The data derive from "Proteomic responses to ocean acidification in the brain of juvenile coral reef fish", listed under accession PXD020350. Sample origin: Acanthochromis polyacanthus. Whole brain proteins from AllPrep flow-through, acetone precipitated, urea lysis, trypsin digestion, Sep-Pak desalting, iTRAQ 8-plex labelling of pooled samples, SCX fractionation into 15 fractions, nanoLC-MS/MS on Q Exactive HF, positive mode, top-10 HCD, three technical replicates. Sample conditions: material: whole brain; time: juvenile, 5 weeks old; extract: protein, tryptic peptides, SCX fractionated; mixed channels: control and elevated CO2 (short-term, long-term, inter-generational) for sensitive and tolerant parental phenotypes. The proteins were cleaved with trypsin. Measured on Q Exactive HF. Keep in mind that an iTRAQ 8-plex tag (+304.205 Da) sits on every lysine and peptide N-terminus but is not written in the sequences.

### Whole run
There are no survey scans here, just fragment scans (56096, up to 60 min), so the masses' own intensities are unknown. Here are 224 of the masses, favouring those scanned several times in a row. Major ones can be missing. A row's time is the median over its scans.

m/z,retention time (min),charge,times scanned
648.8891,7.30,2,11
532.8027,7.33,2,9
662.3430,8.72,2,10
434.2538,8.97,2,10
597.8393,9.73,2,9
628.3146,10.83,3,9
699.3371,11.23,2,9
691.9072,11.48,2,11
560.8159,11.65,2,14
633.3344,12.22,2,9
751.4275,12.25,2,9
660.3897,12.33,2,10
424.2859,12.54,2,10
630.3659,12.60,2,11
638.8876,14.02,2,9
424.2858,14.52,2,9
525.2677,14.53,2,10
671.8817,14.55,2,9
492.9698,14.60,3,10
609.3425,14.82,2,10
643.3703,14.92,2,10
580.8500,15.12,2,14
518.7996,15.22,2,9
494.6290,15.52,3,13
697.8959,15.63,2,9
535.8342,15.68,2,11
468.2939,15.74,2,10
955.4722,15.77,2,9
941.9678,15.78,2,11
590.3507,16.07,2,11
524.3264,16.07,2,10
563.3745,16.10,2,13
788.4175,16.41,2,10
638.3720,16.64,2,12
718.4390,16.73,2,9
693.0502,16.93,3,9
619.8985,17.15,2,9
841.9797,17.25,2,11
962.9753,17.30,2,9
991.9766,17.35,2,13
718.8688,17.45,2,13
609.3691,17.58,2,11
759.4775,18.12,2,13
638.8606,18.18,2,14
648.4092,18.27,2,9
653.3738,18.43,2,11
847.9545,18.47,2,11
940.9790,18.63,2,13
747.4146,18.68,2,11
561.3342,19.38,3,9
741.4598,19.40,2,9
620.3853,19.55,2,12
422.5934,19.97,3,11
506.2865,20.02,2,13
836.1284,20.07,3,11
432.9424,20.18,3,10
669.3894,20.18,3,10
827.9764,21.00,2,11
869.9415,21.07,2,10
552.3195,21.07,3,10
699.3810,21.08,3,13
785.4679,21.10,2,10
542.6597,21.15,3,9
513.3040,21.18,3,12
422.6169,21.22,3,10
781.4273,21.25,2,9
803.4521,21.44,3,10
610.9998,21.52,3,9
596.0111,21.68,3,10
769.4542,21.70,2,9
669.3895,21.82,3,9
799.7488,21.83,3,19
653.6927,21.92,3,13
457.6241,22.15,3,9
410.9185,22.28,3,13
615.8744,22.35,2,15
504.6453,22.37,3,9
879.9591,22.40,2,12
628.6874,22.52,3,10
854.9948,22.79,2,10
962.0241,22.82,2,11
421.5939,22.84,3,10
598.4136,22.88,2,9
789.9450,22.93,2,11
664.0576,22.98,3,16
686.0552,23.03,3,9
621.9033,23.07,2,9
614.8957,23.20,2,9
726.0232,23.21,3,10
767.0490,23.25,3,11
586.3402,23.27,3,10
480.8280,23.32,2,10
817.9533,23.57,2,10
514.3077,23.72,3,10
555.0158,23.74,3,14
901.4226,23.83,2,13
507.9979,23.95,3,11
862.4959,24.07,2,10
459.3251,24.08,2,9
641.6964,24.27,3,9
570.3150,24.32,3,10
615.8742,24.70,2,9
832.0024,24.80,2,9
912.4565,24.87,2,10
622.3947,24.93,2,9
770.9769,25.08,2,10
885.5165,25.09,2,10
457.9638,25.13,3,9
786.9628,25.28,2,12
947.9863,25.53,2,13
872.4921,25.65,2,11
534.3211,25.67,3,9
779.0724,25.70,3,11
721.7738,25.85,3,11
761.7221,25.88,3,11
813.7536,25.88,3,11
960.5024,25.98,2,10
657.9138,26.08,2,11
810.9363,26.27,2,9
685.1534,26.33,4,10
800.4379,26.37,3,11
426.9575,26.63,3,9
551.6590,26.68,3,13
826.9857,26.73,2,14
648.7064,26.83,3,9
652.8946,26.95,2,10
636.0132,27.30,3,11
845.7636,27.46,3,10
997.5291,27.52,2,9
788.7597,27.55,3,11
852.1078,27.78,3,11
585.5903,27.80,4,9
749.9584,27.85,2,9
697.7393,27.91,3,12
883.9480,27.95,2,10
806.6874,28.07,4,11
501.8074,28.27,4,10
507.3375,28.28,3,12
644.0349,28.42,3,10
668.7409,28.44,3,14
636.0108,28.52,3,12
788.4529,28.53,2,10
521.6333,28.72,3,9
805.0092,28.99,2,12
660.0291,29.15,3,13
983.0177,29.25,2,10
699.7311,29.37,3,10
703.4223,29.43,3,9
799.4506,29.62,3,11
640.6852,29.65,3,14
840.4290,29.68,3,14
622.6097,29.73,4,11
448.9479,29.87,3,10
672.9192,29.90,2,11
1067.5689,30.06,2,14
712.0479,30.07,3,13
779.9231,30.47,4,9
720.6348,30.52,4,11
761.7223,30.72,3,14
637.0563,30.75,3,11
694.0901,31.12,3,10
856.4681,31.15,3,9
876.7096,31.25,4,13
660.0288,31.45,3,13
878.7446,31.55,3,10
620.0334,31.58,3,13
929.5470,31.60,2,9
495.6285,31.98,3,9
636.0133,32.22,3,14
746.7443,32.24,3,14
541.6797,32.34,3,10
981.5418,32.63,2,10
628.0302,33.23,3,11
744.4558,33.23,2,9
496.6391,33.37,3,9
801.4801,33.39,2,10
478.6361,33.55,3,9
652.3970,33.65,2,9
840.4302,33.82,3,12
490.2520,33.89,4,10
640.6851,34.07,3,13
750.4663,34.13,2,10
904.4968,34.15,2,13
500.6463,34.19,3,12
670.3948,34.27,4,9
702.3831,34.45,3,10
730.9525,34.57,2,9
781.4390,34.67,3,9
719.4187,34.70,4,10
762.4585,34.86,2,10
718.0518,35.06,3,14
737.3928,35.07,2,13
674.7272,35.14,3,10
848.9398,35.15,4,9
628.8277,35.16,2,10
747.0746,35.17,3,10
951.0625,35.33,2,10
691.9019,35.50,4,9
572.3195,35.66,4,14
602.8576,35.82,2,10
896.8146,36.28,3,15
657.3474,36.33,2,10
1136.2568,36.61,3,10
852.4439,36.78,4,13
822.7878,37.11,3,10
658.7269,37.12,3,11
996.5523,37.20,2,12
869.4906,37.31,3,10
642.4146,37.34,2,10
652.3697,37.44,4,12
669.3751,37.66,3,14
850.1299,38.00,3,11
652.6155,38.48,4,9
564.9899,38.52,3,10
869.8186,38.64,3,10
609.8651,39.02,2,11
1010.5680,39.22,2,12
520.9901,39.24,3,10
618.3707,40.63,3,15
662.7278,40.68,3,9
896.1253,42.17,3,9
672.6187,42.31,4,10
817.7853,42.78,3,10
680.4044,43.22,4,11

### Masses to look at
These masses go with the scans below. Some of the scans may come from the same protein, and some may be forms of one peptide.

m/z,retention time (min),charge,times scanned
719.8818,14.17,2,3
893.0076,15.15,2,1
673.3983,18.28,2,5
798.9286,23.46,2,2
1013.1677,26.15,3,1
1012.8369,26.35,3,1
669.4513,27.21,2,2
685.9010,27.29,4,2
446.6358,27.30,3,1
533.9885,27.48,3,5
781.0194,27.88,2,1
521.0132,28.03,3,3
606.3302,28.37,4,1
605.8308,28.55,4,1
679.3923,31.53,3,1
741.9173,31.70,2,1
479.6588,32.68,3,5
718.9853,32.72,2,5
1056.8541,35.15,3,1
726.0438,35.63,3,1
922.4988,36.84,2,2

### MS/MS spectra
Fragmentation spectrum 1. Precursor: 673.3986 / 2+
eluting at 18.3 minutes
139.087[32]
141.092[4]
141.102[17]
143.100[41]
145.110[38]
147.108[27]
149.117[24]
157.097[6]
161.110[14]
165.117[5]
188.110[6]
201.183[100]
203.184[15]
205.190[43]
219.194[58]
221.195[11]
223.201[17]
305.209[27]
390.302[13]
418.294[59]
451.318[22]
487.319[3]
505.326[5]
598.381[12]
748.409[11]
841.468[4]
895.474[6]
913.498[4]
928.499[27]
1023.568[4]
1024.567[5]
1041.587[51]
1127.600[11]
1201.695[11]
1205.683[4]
Hits:
1. ISSATMK | 0.40
Protein: polynucleotide adenylyltransferase (A0A3Q1FHT7), if the peptide is right
Peak identities: 305.209 -> cleaved tag | 390.302 -> a1 | 418.294 -> b1 | 451.318 -> y1 | 487.319 -> b2-H2O | 505.326 -> b2 | 841.468 -> y5 | 895.474 -> b6 | 928.499 -> y6

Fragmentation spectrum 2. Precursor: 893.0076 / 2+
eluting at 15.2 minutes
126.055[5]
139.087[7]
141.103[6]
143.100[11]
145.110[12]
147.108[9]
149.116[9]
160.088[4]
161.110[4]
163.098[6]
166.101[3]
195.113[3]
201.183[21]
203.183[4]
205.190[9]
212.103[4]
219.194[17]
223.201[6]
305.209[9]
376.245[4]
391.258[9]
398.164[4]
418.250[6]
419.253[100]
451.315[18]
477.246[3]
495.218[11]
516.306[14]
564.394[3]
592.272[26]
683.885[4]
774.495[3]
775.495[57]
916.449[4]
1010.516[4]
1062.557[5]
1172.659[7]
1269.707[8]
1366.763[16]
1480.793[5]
Hits:
1. NPPPNADPNIK | 0.99
Protein: Far upstream element (FUSE) binding protein 1 (A0A3Q1F884)
Peak identities: 195.113 -> PP internal | 212.103 -> PN internal | 305.209 -> cleaved tag | 391.258 -> a1 | 398.164 -> PNAD internal | 419.253 -> b1 | 451.315 -> y1 | 477.246 -> PPPNA internal | 495.218 -> PPNAD internal | 516.306 -> b2 | 564.394 -> y2 | 592.272 -> PPPNAD internal | 683.885 -> y10(2+) | 775.495 -> y4 | 1010.516 -> b7 | 1172.659 -> y8 | 1269.707 -> y9 | 1366.763 -> y10

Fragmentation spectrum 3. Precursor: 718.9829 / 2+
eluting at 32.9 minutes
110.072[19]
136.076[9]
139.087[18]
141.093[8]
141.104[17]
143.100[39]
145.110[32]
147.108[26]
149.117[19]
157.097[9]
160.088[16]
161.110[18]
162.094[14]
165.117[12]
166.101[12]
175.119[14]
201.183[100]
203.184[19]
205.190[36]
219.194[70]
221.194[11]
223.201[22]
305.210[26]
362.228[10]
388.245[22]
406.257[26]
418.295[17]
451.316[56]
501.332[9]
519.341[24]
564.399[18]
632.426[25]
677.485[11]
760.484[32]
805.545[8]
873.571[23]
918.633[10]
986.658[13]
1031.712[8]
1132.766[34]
Hits:
1. TLLQLLK | 0.95
Protein: Hypoxanthine phosphoribosyltransferase (A0A3Q1I231)
Peak identities: 305.210 -> cleaved tag | 406.257 -> b1 | 451.316 -> y1 | 501.332 -> b2-H2O | 519.341 -> b2 | 564.399 -> y2 | 632.426 -> b3 | 677.485 -> y3 | 760.484 -> b4 | 805.545 -> y4 | 873.571 -> b5 | 918.633 -> y5 | 986.658 -> b6 | 1031.712 -> y6

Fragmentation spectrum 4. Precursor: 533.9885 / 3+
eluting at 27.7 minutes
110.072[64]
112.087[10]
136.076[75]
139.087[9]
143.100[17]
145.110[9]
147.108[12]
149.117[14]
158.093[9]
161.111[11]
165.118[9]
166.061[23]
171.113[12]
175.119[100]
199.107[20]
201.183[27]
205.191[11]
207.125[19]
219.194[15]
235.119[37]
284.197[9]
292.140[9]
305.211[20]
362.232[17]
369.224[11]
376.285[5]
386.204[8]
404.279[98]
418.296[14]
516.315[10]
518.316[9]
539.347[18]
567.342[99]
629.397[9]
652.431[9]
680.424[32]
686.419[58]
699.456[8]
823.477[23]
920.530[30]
Hits:
1. VYIPHGLILDR | 0.99
Protein: Hypoxanthine phosphoribosyltransferase (A0A3Q1I231)
Peak identities: 110.072 -> imm(H) | 112.087 -> imm(R-NH3) | 136.076 -> imm(Y) | 158.093 -> y1-NH3 | 171.113 -> GL internal | 175.119 -> y1 | 207.125 -> PH-CO internal | 235.119 -> PH internal | 284.197 -> GLI internal | 292.140 -> PHG internal | 305.211 -> cleaved tag | 376.285 -> a1 | 386.204 -> y3-NH3 | 404.279 -> b1 | 516.315 -> y4 | 539.347 -> a2 | 567.342 -> b2 | 629.397 -> y5 | 652.431 -> a3 | 680.424 -> b3 | 686.419 -> y6 | 823.477 -> y7 | 920.530 -> y8

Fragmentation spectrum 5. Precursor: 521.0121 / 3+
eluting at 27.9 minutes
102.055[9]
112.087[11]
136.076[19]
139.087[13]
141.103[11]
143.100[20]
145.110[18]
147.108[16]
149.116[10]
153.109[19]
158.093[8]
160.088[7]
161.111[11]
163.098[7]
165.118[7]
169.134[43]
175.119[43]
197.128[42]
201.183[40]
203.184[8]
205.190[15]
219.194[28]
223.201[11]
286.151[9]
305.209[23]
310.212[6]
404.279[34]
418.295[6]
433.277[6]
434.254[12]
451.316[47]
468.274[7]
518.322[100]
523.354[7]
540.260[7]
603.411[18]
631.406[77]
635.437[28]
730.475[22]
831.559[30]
Hits:
1. VNIVPVIAK | 0.80
2. VNIVPVLAK | 0.15
These differ only by I and L, which have the same mass.
Protein: Zgc:63587 (A0A3Q1FRI8)
Peak identities for the leading candidate: 169.134 -> VP-CO internal | 197.128 -> VP internal | 305.209 -> cleaved tag | 310.212 -> IVP internal | 404.279 -> b1 | 451.316 -> y1 | 518.322 -> b2 | 603.411 -> a3 | 631.406 -> b3 | 635.437 -> y3 | 730.475 -> b4 | 831.559 -> y5

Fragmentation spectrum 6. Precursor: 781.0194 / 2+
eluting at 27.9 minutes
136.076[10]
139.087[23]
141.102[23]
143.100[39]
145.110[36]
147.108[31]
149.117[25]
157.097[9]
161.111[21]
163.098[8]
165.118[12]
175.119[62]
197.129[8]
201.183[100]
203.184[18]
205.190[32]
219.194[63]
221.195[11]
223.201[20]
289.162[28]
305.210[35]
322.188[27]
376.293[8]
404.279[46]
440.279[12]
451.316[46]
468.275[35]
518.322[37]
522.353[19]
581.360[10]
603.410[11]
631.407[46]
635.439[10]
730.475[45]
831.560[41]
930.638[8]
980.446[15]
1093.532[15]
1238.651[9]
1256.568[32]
Hits:
1. VNIVPVIAK | 0.80
2. VNIVPVLAK | 0.15
These differ only by I and L, which have the same mass.
Protein: Zgc:63587 (A0A3Q1FRI8)
Peak identities for the leading candidate: 305.210 -> cleaved tag | 404.279 -> b1 | 451.316 -> y1 | 518.322 -> b2 | 522.353 -> y2 | 603.410 -> a3 | 631.407 -> b3 | 635.439 -> y3 | 730.475 -> b4 | 831.560 -> y5 | 930.638 -> y6

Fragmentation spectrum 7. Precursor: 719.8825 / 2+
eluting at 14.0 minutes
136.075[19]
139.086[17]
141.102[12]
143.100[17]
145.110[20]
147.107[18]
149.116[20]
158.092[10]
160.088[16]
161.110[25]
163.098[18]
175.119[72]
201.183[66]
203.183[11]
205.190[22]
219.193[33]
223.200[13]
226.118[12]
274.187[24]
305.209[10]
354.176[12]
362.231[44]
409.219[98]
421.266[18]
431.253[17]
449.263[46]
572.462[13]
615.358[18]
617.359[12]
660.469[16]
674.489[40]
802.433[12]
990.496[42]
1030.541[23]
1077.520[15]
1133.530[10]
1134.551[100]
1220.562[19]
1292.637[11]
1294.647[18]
Hits:
1. GSPQQIDYAR | 0.99
Protein: Far upstream element (FUSE) binding protein 1 (A0A3Q1F884)
Peak identities: 136.075 -> imm(Y) | 158.092 -> y1-NH3 | 175.119 -> y1 | 305.209 -> cleaved tag | 354.176 -> PQQ internal | 362.231 -> b1 | 409.219 -> y3 | 421.266 -> a2 | 431.253 -> b2-H2O | 449.263 -> b2 | 802.433 -> b5 | 990.496 -> y8 | 1030.541 -> b7 | 1077.520 -> y9

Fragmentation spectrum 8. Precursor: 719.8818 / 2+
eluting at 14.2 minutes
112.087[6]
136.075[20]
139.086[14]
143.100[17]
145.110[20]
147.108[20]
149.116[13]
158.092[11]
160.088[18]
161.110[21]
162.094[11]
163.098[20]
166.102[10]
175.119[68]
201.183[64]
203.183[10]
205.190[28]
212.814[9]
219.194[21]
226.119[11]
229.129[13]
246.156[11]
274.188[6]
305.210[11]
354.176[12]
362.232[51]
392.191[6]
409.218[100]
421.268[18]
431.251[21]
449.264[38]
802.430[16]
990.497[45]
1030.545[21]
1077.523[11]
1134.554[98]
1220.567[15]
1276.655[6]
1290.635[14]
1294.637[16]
Same precursor as scan 7 and at about the same time. Shared peaks include scan 7's b1, b2, b5, b7, y1, y3, y8 and y9.
Hits:
1. GSPQQIDYAR | 0.99
Protein: Far upstream element (FUSE) binding protein 1 (A0A3Q1F884)
Peak identities: 112.087 -> imm(R-NH3) | 136.075 -> imm(Y) | 158.092 -> y1-NH3 | 175.119 -> y1 | 226.119 -> PQ internal | 229.129 -> y2-NH3 | 246.156 -> y2 | 305.210 -> cleaved tag | 354.176 -> PQQ internal | 362.232 -> b1 | 392.191 -> y3-NH3 | 409.218 -> y3 | 421.268 -> a2 | 431.251 -> b2-H2O | 449.264 -> b2 | 802.430 -> b5 | 990.497 -> y8 | 1030.545 -> b7 | 1077.523 -> y9

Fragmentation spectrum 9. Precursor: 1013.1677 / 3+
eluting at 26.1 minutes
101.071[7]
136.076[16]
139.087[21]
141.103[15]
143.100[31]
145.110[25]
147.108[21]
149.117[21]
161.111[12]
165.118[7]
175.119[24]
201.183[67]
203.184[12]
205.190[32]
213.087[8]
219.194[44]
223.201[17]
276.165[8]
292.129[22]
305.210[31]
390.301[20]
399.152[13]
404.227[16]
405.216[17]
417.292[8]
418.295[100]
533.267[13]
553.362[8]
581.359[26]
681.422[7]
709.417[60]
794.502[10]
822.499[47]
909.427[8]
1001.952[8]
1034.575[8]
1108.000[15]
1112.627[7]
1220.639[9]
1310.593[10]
Hits:
1. IYQLPDADSDEDEEFKEQTR as its M+1 isotope | 0.99
Protein: Zgc:63587 (A0A3Q1FRI8)
Peak identities: 101.071 -> imm(Q) | 136.076 -> imm(Y) | 175.119 -> y1 | 213.087 -> PD internal | 276.165 -> y2 | 292.129 -> YQ internal | 305.210 -> cleaved tag | 390.301 -> a1 | 399.152 -> PDAD internal | 404.227 -> y3 | 418.295 -> b1 | 533.267 -> y4 | 553.362 -> a2 | 581.359 -> b2 | 681.422 -> a3 | 709.417 -> b3 | 794.502 -> a4 | 822.499 -> b4 | 1001.952 -> y14(2+) | 1034.575 -> b6 | 1108.000 -> y16(2+) | 1112.627 -> y6 | 1220.639 -> b8

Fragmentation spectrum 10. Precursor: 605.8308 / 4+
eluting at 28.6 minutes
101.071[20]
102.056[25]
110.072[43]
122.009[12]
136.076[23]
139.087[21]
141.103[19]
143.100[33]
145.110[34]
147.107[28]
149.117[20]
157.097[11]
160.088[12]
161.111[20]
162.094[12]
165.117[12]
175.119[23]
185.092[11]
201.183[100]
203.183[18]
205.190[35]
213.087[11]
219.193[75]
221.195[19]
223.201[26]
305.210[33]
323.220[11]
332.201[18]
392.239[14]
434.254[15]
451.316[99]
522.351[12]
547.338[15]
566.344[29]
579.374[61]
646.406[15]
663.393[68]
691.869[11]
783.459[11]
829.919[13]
Hits:
1. SVGYRPDFVGFEVPDK | 0.90
Protein: Hypoxanthine phosphoribosyltransferase (A0A3Q1I231)
Peak identities: 102.056 -> imm(E) | 136.076 -> imm(Y) | 305.210 -> cleaved tag | 332.201 -> y3(2+) | 392.239 -> b1 | 434.254 -> b5(2+) | 451.316 -> y1 | 566.344 -> y2 | 663.393 -> y3 | 691.869 -> b10(2+) | 829.919 -> b12(2+)

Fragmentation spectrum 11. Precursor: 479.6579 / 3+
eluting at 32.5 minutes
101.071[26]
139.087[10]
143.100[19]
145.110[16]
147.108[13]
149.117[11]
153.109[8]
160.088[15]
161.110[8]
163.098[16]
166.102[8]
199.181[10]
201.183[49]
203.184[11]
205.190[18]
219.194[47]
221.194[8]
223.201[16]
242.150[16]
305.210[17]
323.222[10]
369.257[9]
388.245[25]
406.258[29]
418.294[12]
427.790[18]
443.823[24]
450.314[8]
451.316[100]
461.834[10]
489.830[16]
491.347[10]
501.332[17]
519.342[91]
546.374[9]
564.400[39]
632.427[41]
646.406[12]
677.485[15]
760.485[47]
The same neutral mass as scan 3, at another charge and at about the same time. The peaks in common include that scan's b1, b2, b3, b4, y1, y2 and y3.
Hits:
1. TLLQLLK | 0.95
Protein: Hypoxanthine phosphoribosyltransferase (A0A3Q1I231)
Peak identities: 101.071 -> imm(Q) | 242.150 -> LQ internal | 305.210 -> cleaved tag | 406.258 -> b1 | 451.316 -> y1 | 491.347 -> a2 | 501.332 -> b2-H2O | 519.342 -> b2 | 564.400 -> y2 | 632.427 -> b3 | 677.485 -> y3 | 760.485 -> b4

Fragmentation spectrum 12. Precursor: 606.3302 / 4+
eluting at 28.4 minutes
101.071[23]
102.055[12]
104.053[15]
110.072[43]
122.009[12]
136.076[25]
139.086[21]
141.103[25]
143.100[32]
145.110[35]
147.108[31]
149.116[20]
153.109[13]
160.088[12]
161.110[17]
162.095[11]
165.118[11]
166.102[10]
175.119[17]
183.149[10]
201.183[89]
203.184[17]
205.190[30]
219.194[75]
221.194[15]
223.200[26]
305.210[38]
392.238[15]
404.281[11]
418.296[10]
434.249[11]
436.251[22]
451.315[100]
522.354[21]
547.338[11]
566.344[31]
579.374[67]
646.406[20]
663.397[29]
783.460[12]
Hits:
1. SVGYRPDFVGFEVPDK as its M+2 isotope | 0.65
Protein: Hypoxanthine phosphoribosyltransferase (A0A3Q1I231), if the peptide is right
Peak identities: 102.055 -> imm(E) | 136.076 -> imm(Y) | 305.210 -> cleaved tag | 392.238 -> b1 | 434.249 -> b5(2+) | 451.315 -> y1 | 566.344 -> y2 | 663.397 -> y3

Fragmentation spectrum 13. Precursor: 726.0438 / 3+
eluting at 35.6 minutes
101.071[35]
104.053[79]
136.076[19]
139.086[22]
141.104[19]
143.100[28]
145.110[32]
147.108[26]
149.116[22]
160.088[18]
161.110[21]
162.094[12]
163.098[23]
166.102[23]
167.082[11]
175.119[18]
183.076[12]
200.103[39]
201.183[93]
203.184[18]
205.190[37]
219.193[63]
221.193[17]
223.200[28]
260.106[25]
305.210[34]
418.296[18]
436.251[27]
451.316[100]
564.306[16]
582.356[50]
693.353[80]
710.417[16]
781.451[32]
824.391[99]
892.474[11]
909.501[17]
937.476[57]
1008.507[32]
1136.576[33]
Hits:
1. MQEMIAQMQAQMK | 0.99
Protein: Zgc:63587 (A0A3Q1FRI8)
Peak identities: 101.071 -> imm(Q) | 104.053 -> imm(M) | 200.103 -> AQ internal | 260.106 -> QM internal | 305.210 -> cleaved tag | 436.251 -> b1 | 451.316 -> y1 | 564.306 -> b2 | 582.356 -> y2 | 693.353 -> b3 | 710.417 -> y3 | 781.451 -> y4 | 824.391 -> b4 | 892.474 -> y5-NH3 | 909.501 -> y5 | 937.476 -> b5 | 1008.507 -> b6 | 1136.576 -> b7

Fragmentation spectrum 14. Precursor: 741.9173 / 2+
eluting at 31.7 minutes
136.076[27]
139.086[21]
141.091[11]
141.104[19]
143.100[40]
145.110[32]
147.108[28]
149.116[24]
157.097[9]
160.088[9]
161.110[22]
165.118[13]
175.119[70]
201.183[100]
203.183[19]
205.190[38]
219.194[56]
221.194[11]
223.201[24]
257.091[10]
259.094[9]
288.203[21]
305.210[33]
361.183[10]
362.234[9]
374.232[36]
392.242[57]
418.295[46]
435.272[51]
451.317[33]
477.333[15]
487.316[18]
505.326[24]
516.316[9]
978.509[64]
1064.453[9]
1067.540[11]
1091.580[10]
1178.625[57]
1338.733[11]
Hits:
1. SIPMTVDFIR | 0.99
Protein: Hypoxanthine phosphoribosyltransferase (A0A3Q1I231)
Peak identities: 175.119 -> y1 | 288.203 -> y2 | 305.210 -> cleaved tag | 392.242 -> b1 | 435.272 -> y3 | 477.333 -> a2 | 487.316 -> b2-H2O | 505.326 -> b2 | 978.509 -> y8

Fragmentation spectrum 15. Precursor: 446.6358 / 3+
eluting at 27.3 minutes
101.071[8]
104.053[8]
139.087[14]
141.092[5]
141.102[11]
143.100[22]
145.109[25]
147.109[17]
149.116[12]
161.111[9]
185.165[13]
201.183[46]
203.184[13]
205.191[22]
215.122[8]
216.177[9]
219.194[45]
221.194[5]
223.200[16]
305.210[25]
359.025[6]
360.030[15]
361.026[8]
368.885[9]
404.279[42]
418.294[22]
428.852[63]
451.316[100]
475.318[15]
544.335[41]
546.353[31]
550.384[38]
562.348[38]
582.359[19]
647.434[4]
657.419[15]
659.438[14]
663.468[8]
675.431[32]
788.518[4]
Hits:
1. VASLLVK | 0.99
Protein: Hypoxanthine phosphoribosyltransferase (A0A3Q1I231)
Peak identities: 305.210 -> cleaved tag | 404.279 -> b1 | 451.316 -> y1 | 475.318 -> b2 | 544.335 -> b3-H2O | 550.384 -> y2 | 562.348 -> b3 | 647.434 -> a4 | 657.419 -> b4-H2O | 663.468 -> y3 | 675.431 -> b4 | 788.518 -> b5

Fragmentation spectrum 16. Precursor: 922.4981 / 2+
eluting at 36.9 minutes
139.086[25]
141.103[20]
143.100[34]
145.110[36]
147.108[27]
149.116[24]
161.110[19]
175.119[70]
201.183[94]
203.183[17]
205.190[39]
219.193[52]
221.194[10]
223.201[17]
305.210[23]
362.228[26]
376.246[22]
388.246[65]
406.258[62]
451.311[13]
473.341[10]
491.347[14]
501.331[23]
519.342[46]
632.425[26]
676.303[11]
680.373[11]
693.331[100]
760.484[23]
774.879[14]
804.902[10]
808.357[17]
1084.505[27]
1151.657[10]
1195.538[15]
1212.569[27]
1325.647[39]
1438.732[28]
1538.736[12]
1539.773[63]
Hits:
1. TIIQYIDNQFER | 0.99
Protein: Zgc:63587 (A0A3Q1FRI8)
Peak identities: 175.119 -> y1 | 305.210 -> cleaved tag | 406.258 -> b1 | 491.347 -> a2 | 501.331 -> b2-H2O | 519.342 -> b2 | 632.425 -> b3 | 676.303 -> y5-NH3 | 693.331 -> y5 | 760.484 -> b4 | 808.357 -> y6 | 1084.505 -> y8 | 1151.657 -> b7 | 1195.538 -> y9-NH3 | 1212.569 -> y9 | 1325.647 -> y10 | 1438.732 -> y11

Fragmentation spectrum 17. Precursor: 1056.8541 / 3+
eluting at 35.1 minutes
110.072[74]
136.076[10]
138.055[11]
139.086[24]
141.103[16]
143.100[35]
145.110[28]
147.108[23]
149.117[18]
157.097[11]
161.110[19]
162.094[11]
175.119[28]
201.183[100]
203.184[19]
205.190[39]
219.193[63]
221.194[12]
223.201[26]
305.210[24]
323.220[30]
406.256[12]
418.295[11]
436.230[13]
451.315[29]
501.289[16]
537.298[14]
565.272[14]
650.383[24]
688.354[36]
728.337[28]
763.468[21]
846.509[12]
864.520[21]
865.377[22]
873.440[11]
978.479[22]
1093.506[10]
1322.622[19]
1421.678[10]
Hits:
1. TMLVTHM[+15.9949]QDLQEVTQDLHYENFR | 0.99
Protein: Zgc:63587 (A0A3Q1FRI8)
Peak identities: 110.072 -> imm(H) | 136.076 -> imm(Y) | 175.119 -> y1 | 305.210 -> cleaved tag | 406.256 -> b1 | 436.230 -> y3 | 537.298 -> b2 | 565.272 -> y4 | 650.383 -> b3 | 728.337 -> y5 | 978.479 -> y7 | 1093.506 -> y8 | 1322.622 -> y10 | 1421.678 -> y11

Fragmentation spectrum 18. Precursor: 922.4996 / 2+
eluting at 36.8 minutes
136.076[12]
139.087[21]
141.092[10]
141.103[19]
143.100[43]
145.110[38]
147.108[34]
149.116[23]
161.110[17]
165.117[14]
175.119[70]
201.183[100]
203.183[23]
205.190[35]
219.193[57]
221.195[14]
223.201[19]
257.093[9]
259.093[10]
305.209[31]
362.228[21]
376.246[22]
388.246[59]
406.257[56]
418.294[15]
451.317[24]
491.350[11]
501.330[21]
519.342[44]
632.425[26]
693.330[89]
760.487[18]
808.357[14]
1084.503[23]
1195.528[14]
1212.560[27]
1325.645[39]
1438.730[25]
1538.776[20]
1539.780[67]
The same precursor as scan 16 and at about the same time. Shared peaks include scan 16's b4, y1, y5, y6, y8, y9, y10 and y11.
Hits:
1. TIIQYIDNQFER | 0.99
Protein: Zgc:63587 (A0A3Q1FRI8)
Peak identities: 136.076 -> imm(Y) | 175.119 -> y1 | 305.209 -> cleaved tag | 406.257 -> b1 | 491.350 -> a2 | 501.330 -> b2-H2O | 519.342 -> b2 | 632.425 -> b3 | 693.330 -> y5 | 760.487 -> b4 | 808.357 -> y6 | 1084.503 -> y8 | 1195.528 -> y9-NH3 | 1212.560 -> y9 | 1325.645 -> y10 | 1438.730 -> y11

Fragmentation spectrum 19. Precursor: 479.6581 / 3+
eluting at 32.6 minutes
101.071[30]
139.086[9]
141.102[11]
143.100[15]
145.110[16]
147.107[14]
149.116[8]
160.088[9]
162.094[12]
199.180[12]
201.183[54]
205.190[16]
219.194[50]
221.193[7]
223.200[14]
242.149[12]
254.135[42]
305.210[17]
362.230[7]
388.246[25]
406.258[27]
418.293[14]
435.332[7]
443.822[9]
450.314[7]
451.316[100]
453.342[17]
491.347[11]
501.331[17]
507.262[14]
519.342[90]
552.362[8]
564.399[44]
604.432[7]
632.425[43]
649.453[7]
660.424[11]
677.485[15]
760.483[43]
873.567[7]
Same precursor as scan 11 and at about the same time. Recurring here: scan 11's b1, b2, b3, b4, y1, y2 and y3.
Hits:
1. TLLQLLK | 0.95
Protein: Hypoxanthine phosphoribosyltransferase (A0A3Q1I231)
Peak identities: 101.071 -> imm(Q) | 242.149 -> LQ internal | 305.210 -> cleaved tag | 406.258 -> b1 | 451.316 -> y1 | 491.347 -> a2 | 501.331 -> b2-H2O | 519.342 -> b2 | 564.399 -> y2 | 604.432 -> a3 | 632.425 -> b3 | 677.485 -> y3 | 760.483 -> b4 | 873.567 -> b5

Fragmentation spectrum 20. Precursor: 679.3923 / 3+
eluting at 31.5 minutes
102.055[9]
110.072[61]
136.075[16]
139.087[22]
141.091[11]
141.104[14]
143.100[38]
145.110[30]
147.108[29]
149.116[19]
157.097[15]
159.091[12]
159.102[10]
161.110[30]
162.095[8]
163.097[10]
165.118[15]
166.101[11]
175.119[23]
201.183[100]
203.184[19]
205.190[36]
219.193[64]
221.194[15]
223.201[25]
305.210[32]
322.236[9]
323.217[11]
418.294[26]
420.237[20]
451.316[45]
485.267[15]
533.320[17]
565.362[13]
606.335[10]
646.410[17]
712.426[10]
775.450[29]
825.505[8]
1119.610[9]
Hits:
1. DIIEHGIELFNK | 0.99
Protein: ADP-ribosylation factor guanine nucleotide-exchange factor 2 (brefeldin A-inhibited) (A0A3Q1GNS5)
Peak identities: 102.055 -> imm(E) | 110.072 -> imm(H) | 305.210 -> cleaved tag | 420.237 -> b1 | 451.316 -> y1 | 485.267 -> b6(2+) | 533.320 -> b2 | 565.362 -> y2 | 606.335 -> b8(2+) | 646.410 -> b3 | 712.426 -> y3 | 775.450 -> b4 | 825.505 -> y4

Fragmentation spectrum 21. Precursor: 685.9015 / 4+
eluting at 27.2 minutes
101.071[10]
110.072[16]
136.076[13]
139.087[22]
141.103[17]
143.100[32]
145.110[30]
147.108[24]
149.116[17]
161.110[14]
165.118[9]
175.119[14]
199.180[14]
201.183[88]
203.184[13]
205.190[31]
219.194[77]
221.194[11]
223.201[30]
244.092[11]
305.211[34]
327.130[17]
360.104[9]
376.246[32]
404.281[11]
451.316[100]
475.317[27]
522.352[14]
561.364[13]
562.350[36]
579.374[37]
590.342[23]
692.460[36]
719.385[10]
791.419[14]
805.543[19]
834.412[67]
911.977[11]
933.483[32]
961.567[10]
Hits:
1. AVDEDVVDKDQILLQK | 0.99
Protein: Zgc:63587 (A0A3Q1FRI8)
Peak identities: 101.071 -> imm(Q) | 244.092 -> DQ internal | 305.211 -> cleaved tag | 360.104 -> DED internal | 376.246 -> b1 | 451.316 -> y1 | 475.317 -> b2 | 561.364 -> y2-H2O | 562.350 -> a3 | 579.374 -> y2 | 590.342 -> b3 | 692.460 -> y3 | 719.385 -> b4 | 791.419 -> DKDQ internal | 805.543 -> y4 | 834.412 -> b5 | 911.977 -> b11(2+) | 933.483 -> b6

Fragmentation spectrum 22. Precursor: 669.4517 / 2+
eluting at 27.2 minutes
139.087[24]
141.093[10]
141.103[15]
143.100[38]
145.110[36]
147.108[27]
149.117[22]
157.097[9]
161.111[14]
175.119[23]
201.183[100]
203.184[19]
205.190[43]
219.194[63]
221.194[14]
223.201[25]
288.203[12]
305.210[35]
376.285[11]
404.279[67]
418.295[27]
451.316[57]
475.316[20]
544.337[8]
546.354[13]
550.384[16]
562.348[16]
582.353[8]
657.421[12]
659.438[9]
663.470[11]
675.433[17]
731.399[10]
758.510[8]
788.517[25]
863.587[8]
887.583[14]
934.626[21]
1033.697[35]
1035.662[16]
Same neutral mass as scan 15, at another charge and at about the same time. Recurring here: scan 15's b1, b2, b3, b4, b5, y1, y2 and y3.
Hits:
1. VASLLVK | 0.99
Protein: Hypoxanthine phosphoribosyltransferase (A0A3Q1I231)
Peak identities: 305.210 -> cleaved tag | 376.285 -> a1 | 404.279 -> b1 | 451.316 -> y1 | 475.316 -> b2 | 544.337 -> b3-H2O | 550.384 -> y2 | 562.348 -> b3 | 657.421 -> b4-H2O | 663.470 -> y3 | 675.433 -> b4 | 788.517 -> b5 | 863.587 -> y5 | 887.583 -> b6 | 934.626 -> y6

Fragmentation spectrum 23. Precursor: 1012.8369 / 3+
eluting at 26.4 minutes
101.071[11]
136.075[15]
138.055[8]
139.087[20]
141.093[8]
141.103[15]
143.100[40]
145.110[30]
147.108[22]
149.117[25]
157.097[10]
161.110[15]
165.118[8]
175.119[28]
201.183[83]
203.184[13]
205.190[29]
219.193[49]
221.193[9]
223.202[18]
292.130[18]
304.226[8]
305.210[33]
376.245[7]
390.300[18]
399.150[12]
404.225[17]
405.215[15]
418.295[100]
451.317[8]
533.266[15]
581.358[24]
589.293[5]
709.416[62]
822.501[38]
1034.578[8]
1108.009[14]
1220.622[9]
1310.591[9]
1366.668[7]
Hits:
1. IYQLPDADSDEDEEFKEQTR | 0.90
Protein: Zgc:63587 (A0A3Q1FRI8)
Peak identities: 101.071 -> imm(Q) | 136.075 -> imm(Y) | 175.119 -> y1 | 305.210 -> cleaved tag | 390.300 -> a1 | 399.150 -> PDAD internal | 404.225 -> y3 | 405.215 -> YQL internal | 418.295 -> b1 | 533.266 -> y4 | 581.358 -> b2 | 709.416 -> b3 | 822.501 -> b4 | 1034.578 -> b6

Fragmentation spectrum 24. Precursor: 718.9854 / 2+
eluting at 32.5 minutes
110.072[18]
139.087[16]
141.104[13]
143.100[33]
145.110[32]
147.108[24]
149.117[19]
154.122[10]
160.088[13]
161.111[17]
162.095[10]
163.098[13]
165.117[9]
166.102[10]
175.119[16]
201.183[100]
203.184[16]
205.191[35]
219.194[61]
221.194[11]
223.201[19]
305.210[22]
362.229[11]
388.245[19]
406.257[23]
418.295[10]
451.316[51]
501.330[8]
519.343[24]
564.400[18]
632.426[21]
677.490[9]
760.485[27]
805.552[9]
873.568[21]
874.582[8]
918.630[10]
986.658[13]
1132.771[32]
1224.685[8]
The same neutral mass as scan 19, at another charge and at about the same time. Shared peaks include that scan's b1, b2, b3, b4, b5, y1, y2 and y3.
Hits:
1. TLLQLLK | 0.95
Protein: Hypoxanthine phosphoribosyltransferase (A0A3Q1I231)
Peak identities: 305.210 -> cleaved tag | 406.257 -> b1 | 451.316 -> y1 | 501.330 -> b2-H2O | 519.343 -> b2 | 564.400 -> y2 | 632.426 -> b3 | 677.490 -> y3 | 760.485 -> b4 | 873.568 -> b5 | 918.630 -> y5 | 986.658 -> b6

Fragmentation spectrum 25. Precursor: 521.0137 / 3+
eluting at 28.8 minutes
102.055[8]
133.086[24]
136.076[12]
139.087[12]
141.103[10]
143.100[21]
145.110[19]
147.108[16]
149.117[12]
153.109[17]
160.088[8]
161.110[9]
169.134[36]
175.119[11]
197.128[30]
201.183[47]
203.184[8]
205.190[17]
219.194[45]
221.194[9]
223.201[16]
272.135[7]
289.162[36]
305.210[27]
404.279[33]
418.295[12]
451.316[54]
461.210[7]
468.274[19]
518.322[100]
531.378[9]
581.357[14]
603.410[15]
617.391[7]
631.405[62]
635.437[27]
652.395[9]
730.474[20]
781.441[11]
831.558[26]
Hits:
1. VNIVPVIAK | 0.80
2. VNIVPVLAK | 0.15
These differ only by I and L, which have the same mass.
Protein: Zgc:63587 (A0A3Q1FRI8)
Peak identities for the leading candidate: 305.210 -> cleaved tag | 404.279 -> b1 | 451.316 -> y1 | 518.322 -> b2 | 603.410 -> a3 | 631.405 -> b3 | 635.437 -> y3 | 730.474 -> b4 | 831.558 -> y5

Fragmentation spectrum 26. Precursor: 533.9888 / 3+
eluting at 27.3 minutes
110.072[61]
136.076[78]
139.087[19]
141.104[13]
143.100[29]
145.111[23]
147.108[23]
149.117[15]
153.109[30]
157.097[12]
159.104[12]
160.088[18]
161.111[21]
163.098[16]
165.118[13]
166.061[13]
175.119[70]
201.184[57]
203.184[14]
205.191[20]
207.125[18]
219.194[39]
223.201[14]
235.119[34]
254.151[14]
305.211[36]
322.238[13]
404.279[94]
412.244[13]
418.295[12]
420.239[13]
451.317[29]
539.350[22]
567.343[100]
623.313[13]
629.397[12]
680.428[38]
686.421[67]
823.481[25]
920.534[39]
Same precursor as scan 4 and at about the same time. Shared peaks include that scan's b1, b2, b3, y1, y5, y6, y7 and y8.
Hits:
1. VYIPHGLILDR | 0.99
Protein: Hypoxanthine phosphoribosyltransferase (A0A3Q1I231)
Peak identities: 110.072 -> imm(H) | 136.076 -> imm(Y) | 175.119 -> y1 | 207.125 -> PH-CO internal | 235.119 -> PH internal | 305.211 -> cleaved tag | 404.279 -> b1 | 412.244 -> y7(2+) | 539.350 -> a2 | 567.343 -> b2 | 629.397 -> y5 | 680.428 -> b3 | 686.421 -> y6 | 823.481 -> y7 | 920.534 -> y8

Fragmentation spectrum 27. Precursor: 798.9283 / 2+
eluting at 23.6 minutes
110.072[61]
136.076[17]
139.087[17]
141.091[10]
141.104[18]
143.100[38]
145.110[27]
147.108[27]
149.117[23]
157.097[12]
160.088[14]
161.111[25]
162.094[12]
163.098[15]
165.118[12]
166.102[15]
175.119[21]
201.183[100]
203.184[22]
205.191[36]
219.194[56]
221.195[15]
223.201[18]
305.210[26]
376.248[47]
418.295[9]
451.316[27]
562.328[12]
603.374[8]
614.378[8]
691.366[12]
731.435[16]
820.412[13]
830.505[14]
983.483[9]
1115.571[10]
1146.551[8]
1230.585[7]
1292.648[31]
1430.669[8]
Hits:
1. AWEEYYK | 0.99
Protein: Far upstream element (FUSE) binding protein 1 (A0A3Q1F884)
Peak identities: 136.076 -> imm(Y) | 305.210 -> cleaved tag | 376.248 -> b1 | 451.316 -> y1 | 562.328 -> b2 | 614.378 -> y2 | 691.366 -> b3 | 820.412 -> b4 | 983.483 -> b5

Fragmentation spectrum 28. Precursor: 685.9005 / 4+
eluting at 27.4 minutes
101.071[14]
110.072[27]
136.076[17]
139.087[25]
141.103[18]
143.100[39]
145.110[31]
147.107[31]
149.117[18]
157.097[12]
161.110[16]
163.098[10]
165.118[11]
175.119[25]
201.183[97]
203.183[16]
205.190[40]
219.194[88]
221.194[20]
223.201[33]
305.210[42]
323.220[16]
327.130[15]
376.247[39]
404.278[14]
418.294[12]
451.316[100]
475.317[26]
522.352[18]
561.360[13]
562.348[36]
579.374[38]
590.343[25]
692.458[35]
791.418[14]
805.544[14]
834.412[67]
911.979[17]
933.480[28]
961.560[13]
The same precursor as scan 21 and at about the same time. Shared peaks include that scan's b3, b5, b6, b11(2+), y1, y2, y3 and y4.
Hits:
1. AVDEDVVDKDQILLQK | 0.99
Protein: Zgc:63587 (A0A3Q1FRI8)
Peak identities: 101.071 -> imm(Q) | 305.210 -> cleaved tag | 376.247 -> b1 | 451.316 -> y1 | 475.317 -> b2 | 561.360 -> y2-H2O | 562.348 -> a3 | 579.374 -> y2 | 590.343 -> b3 | 692.458 -> y3 | 791.418 -> DKDQ internal | 805.544 -> y4 | 834.412 -> b5 | 911.979 -> b11(2+) | 933.480 -> b6

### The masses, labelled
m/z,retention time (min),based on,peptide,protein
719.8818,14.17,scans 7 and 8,GSPQQIDYAR,Far upstream element (FUSE) binding protein 1 (A0A3Q1F884)
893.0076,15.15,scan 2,NPPPNADPNIK,Far upstream element (FUSE) binding protein 1 (A0A3Q1F884)
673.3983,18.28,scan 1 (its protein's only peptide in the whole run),ISSATMK (only a guess),"polynucleotide adenylyltransferase (A0A3Q1FHT7), if the peptide is right (rests on one peptide)"
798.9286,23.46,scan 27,AWEEYYK,Far upstream element (FUSE) binding protein 1 (A0A3Q1F884)
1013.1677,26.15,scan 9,IYQLPDADSDEDEEFKEQTR as its M+1 isotope,Zgc:63587 (A0A3Q1FRI8)
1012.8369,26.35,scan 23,IYQLPDADSDEDEEFKEQTR,Zgc:63587 (A0A3Q1FRI8)
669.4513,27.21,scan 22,VASLLVK,Hypoxanthine phosphoribosyltransferase (A0A3Q1I231)
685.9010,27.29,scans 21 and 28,AVDEDVVDKDQILLQK,Zgc:63587 (A0A3Q1FRI8)
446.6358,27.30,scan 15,VASLLVK,Hypoxanthine phosphoribosyltransferase (A0A3Q1I231)
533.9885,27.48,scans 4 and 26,VYIPHGLILDR,Hypoxanthine phosphoribosyltransferase (A0A3Q1I231)
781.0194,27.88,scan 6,VNIVPVIAK (I or L uncertain),Zgc:63587 (A0A3Q1FRI8)
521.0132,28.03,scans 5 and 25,VNIVPVIAK (I or L uncertain),Zgc:63587 (A0A3Q1FRI8)
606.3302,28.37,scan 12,SVGYRPDFVGFEVPDK as its M+2 isotope (uncertain),"Hypoxanthine phosphoribosyltransferase (A0A3Q1I231), if the peptide is right"
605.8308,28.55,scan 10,SVGYRPDFVGFEVPDK,Hypoxanthine phosphoribosyltransferase (A0A3Q1I231)
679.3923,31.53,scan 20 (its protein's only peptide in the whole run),DIIEHGIELFNK,ADP-ribosylation factor guanine nucleotide-exchange factor 2 (brefeldin A-inhibited) (A0A3Q1GNS5) (rests on one peptide)
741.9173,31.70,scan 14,SIPMTVDFIR,Hypoxanthine phosphoribosyltransferase (A0A3Q1I231)
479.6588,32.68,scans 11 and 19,TLLQLLK,Hypoxanthine phosphoribosyltransferase (A0A3Q1I231)
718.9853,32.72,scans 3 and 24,TLLQLLK,Hypoxanthine phosphoribosyltransferase (A0A3Q1I231)
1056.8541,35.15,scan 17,TMLVTHM[+15.9949]QDLQEVTQDLHYENFR,Zgc:63587 (A0A3Q1FRI8)
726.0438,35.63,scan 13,MQEMIAQMQAQMK,Zgc:63587 (A0A3Q1FRI8)
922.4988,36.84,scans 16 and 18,TIIQYIDNQFER,Zgc:63587 (A0A3Q1FRI8)

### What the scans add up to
- Scans 2, 7, 8 and 27: 3 peptides of Far upstream element (FUSE) binding protein 1 (A0A3Q1F884). These scans cover residues 405-415, 421-430 and 573-579 of its 675 residues.
- Scans 3, 4, 10, 11, 14, 15, 19, 22, 24 and 26: 5 peptides of Hypoxanthine phosphoribosyltransferase (A0A3Q1I231). These scans cover residues 35-45, 92-101, 145-151, 160-166 and 171-186 of its 218 residues. Scan 12 may belong here too.
- Scans 5, 6, 9, 13, 16, 17, 18, 21, 23, 25 and 28: 6 peptides of Zgc:63587 (A0A3Q1FRI8). These scans cover residues 116-127, 174-182, 209-228, 277-299, 309-324 and 331-343 of its 348 residues.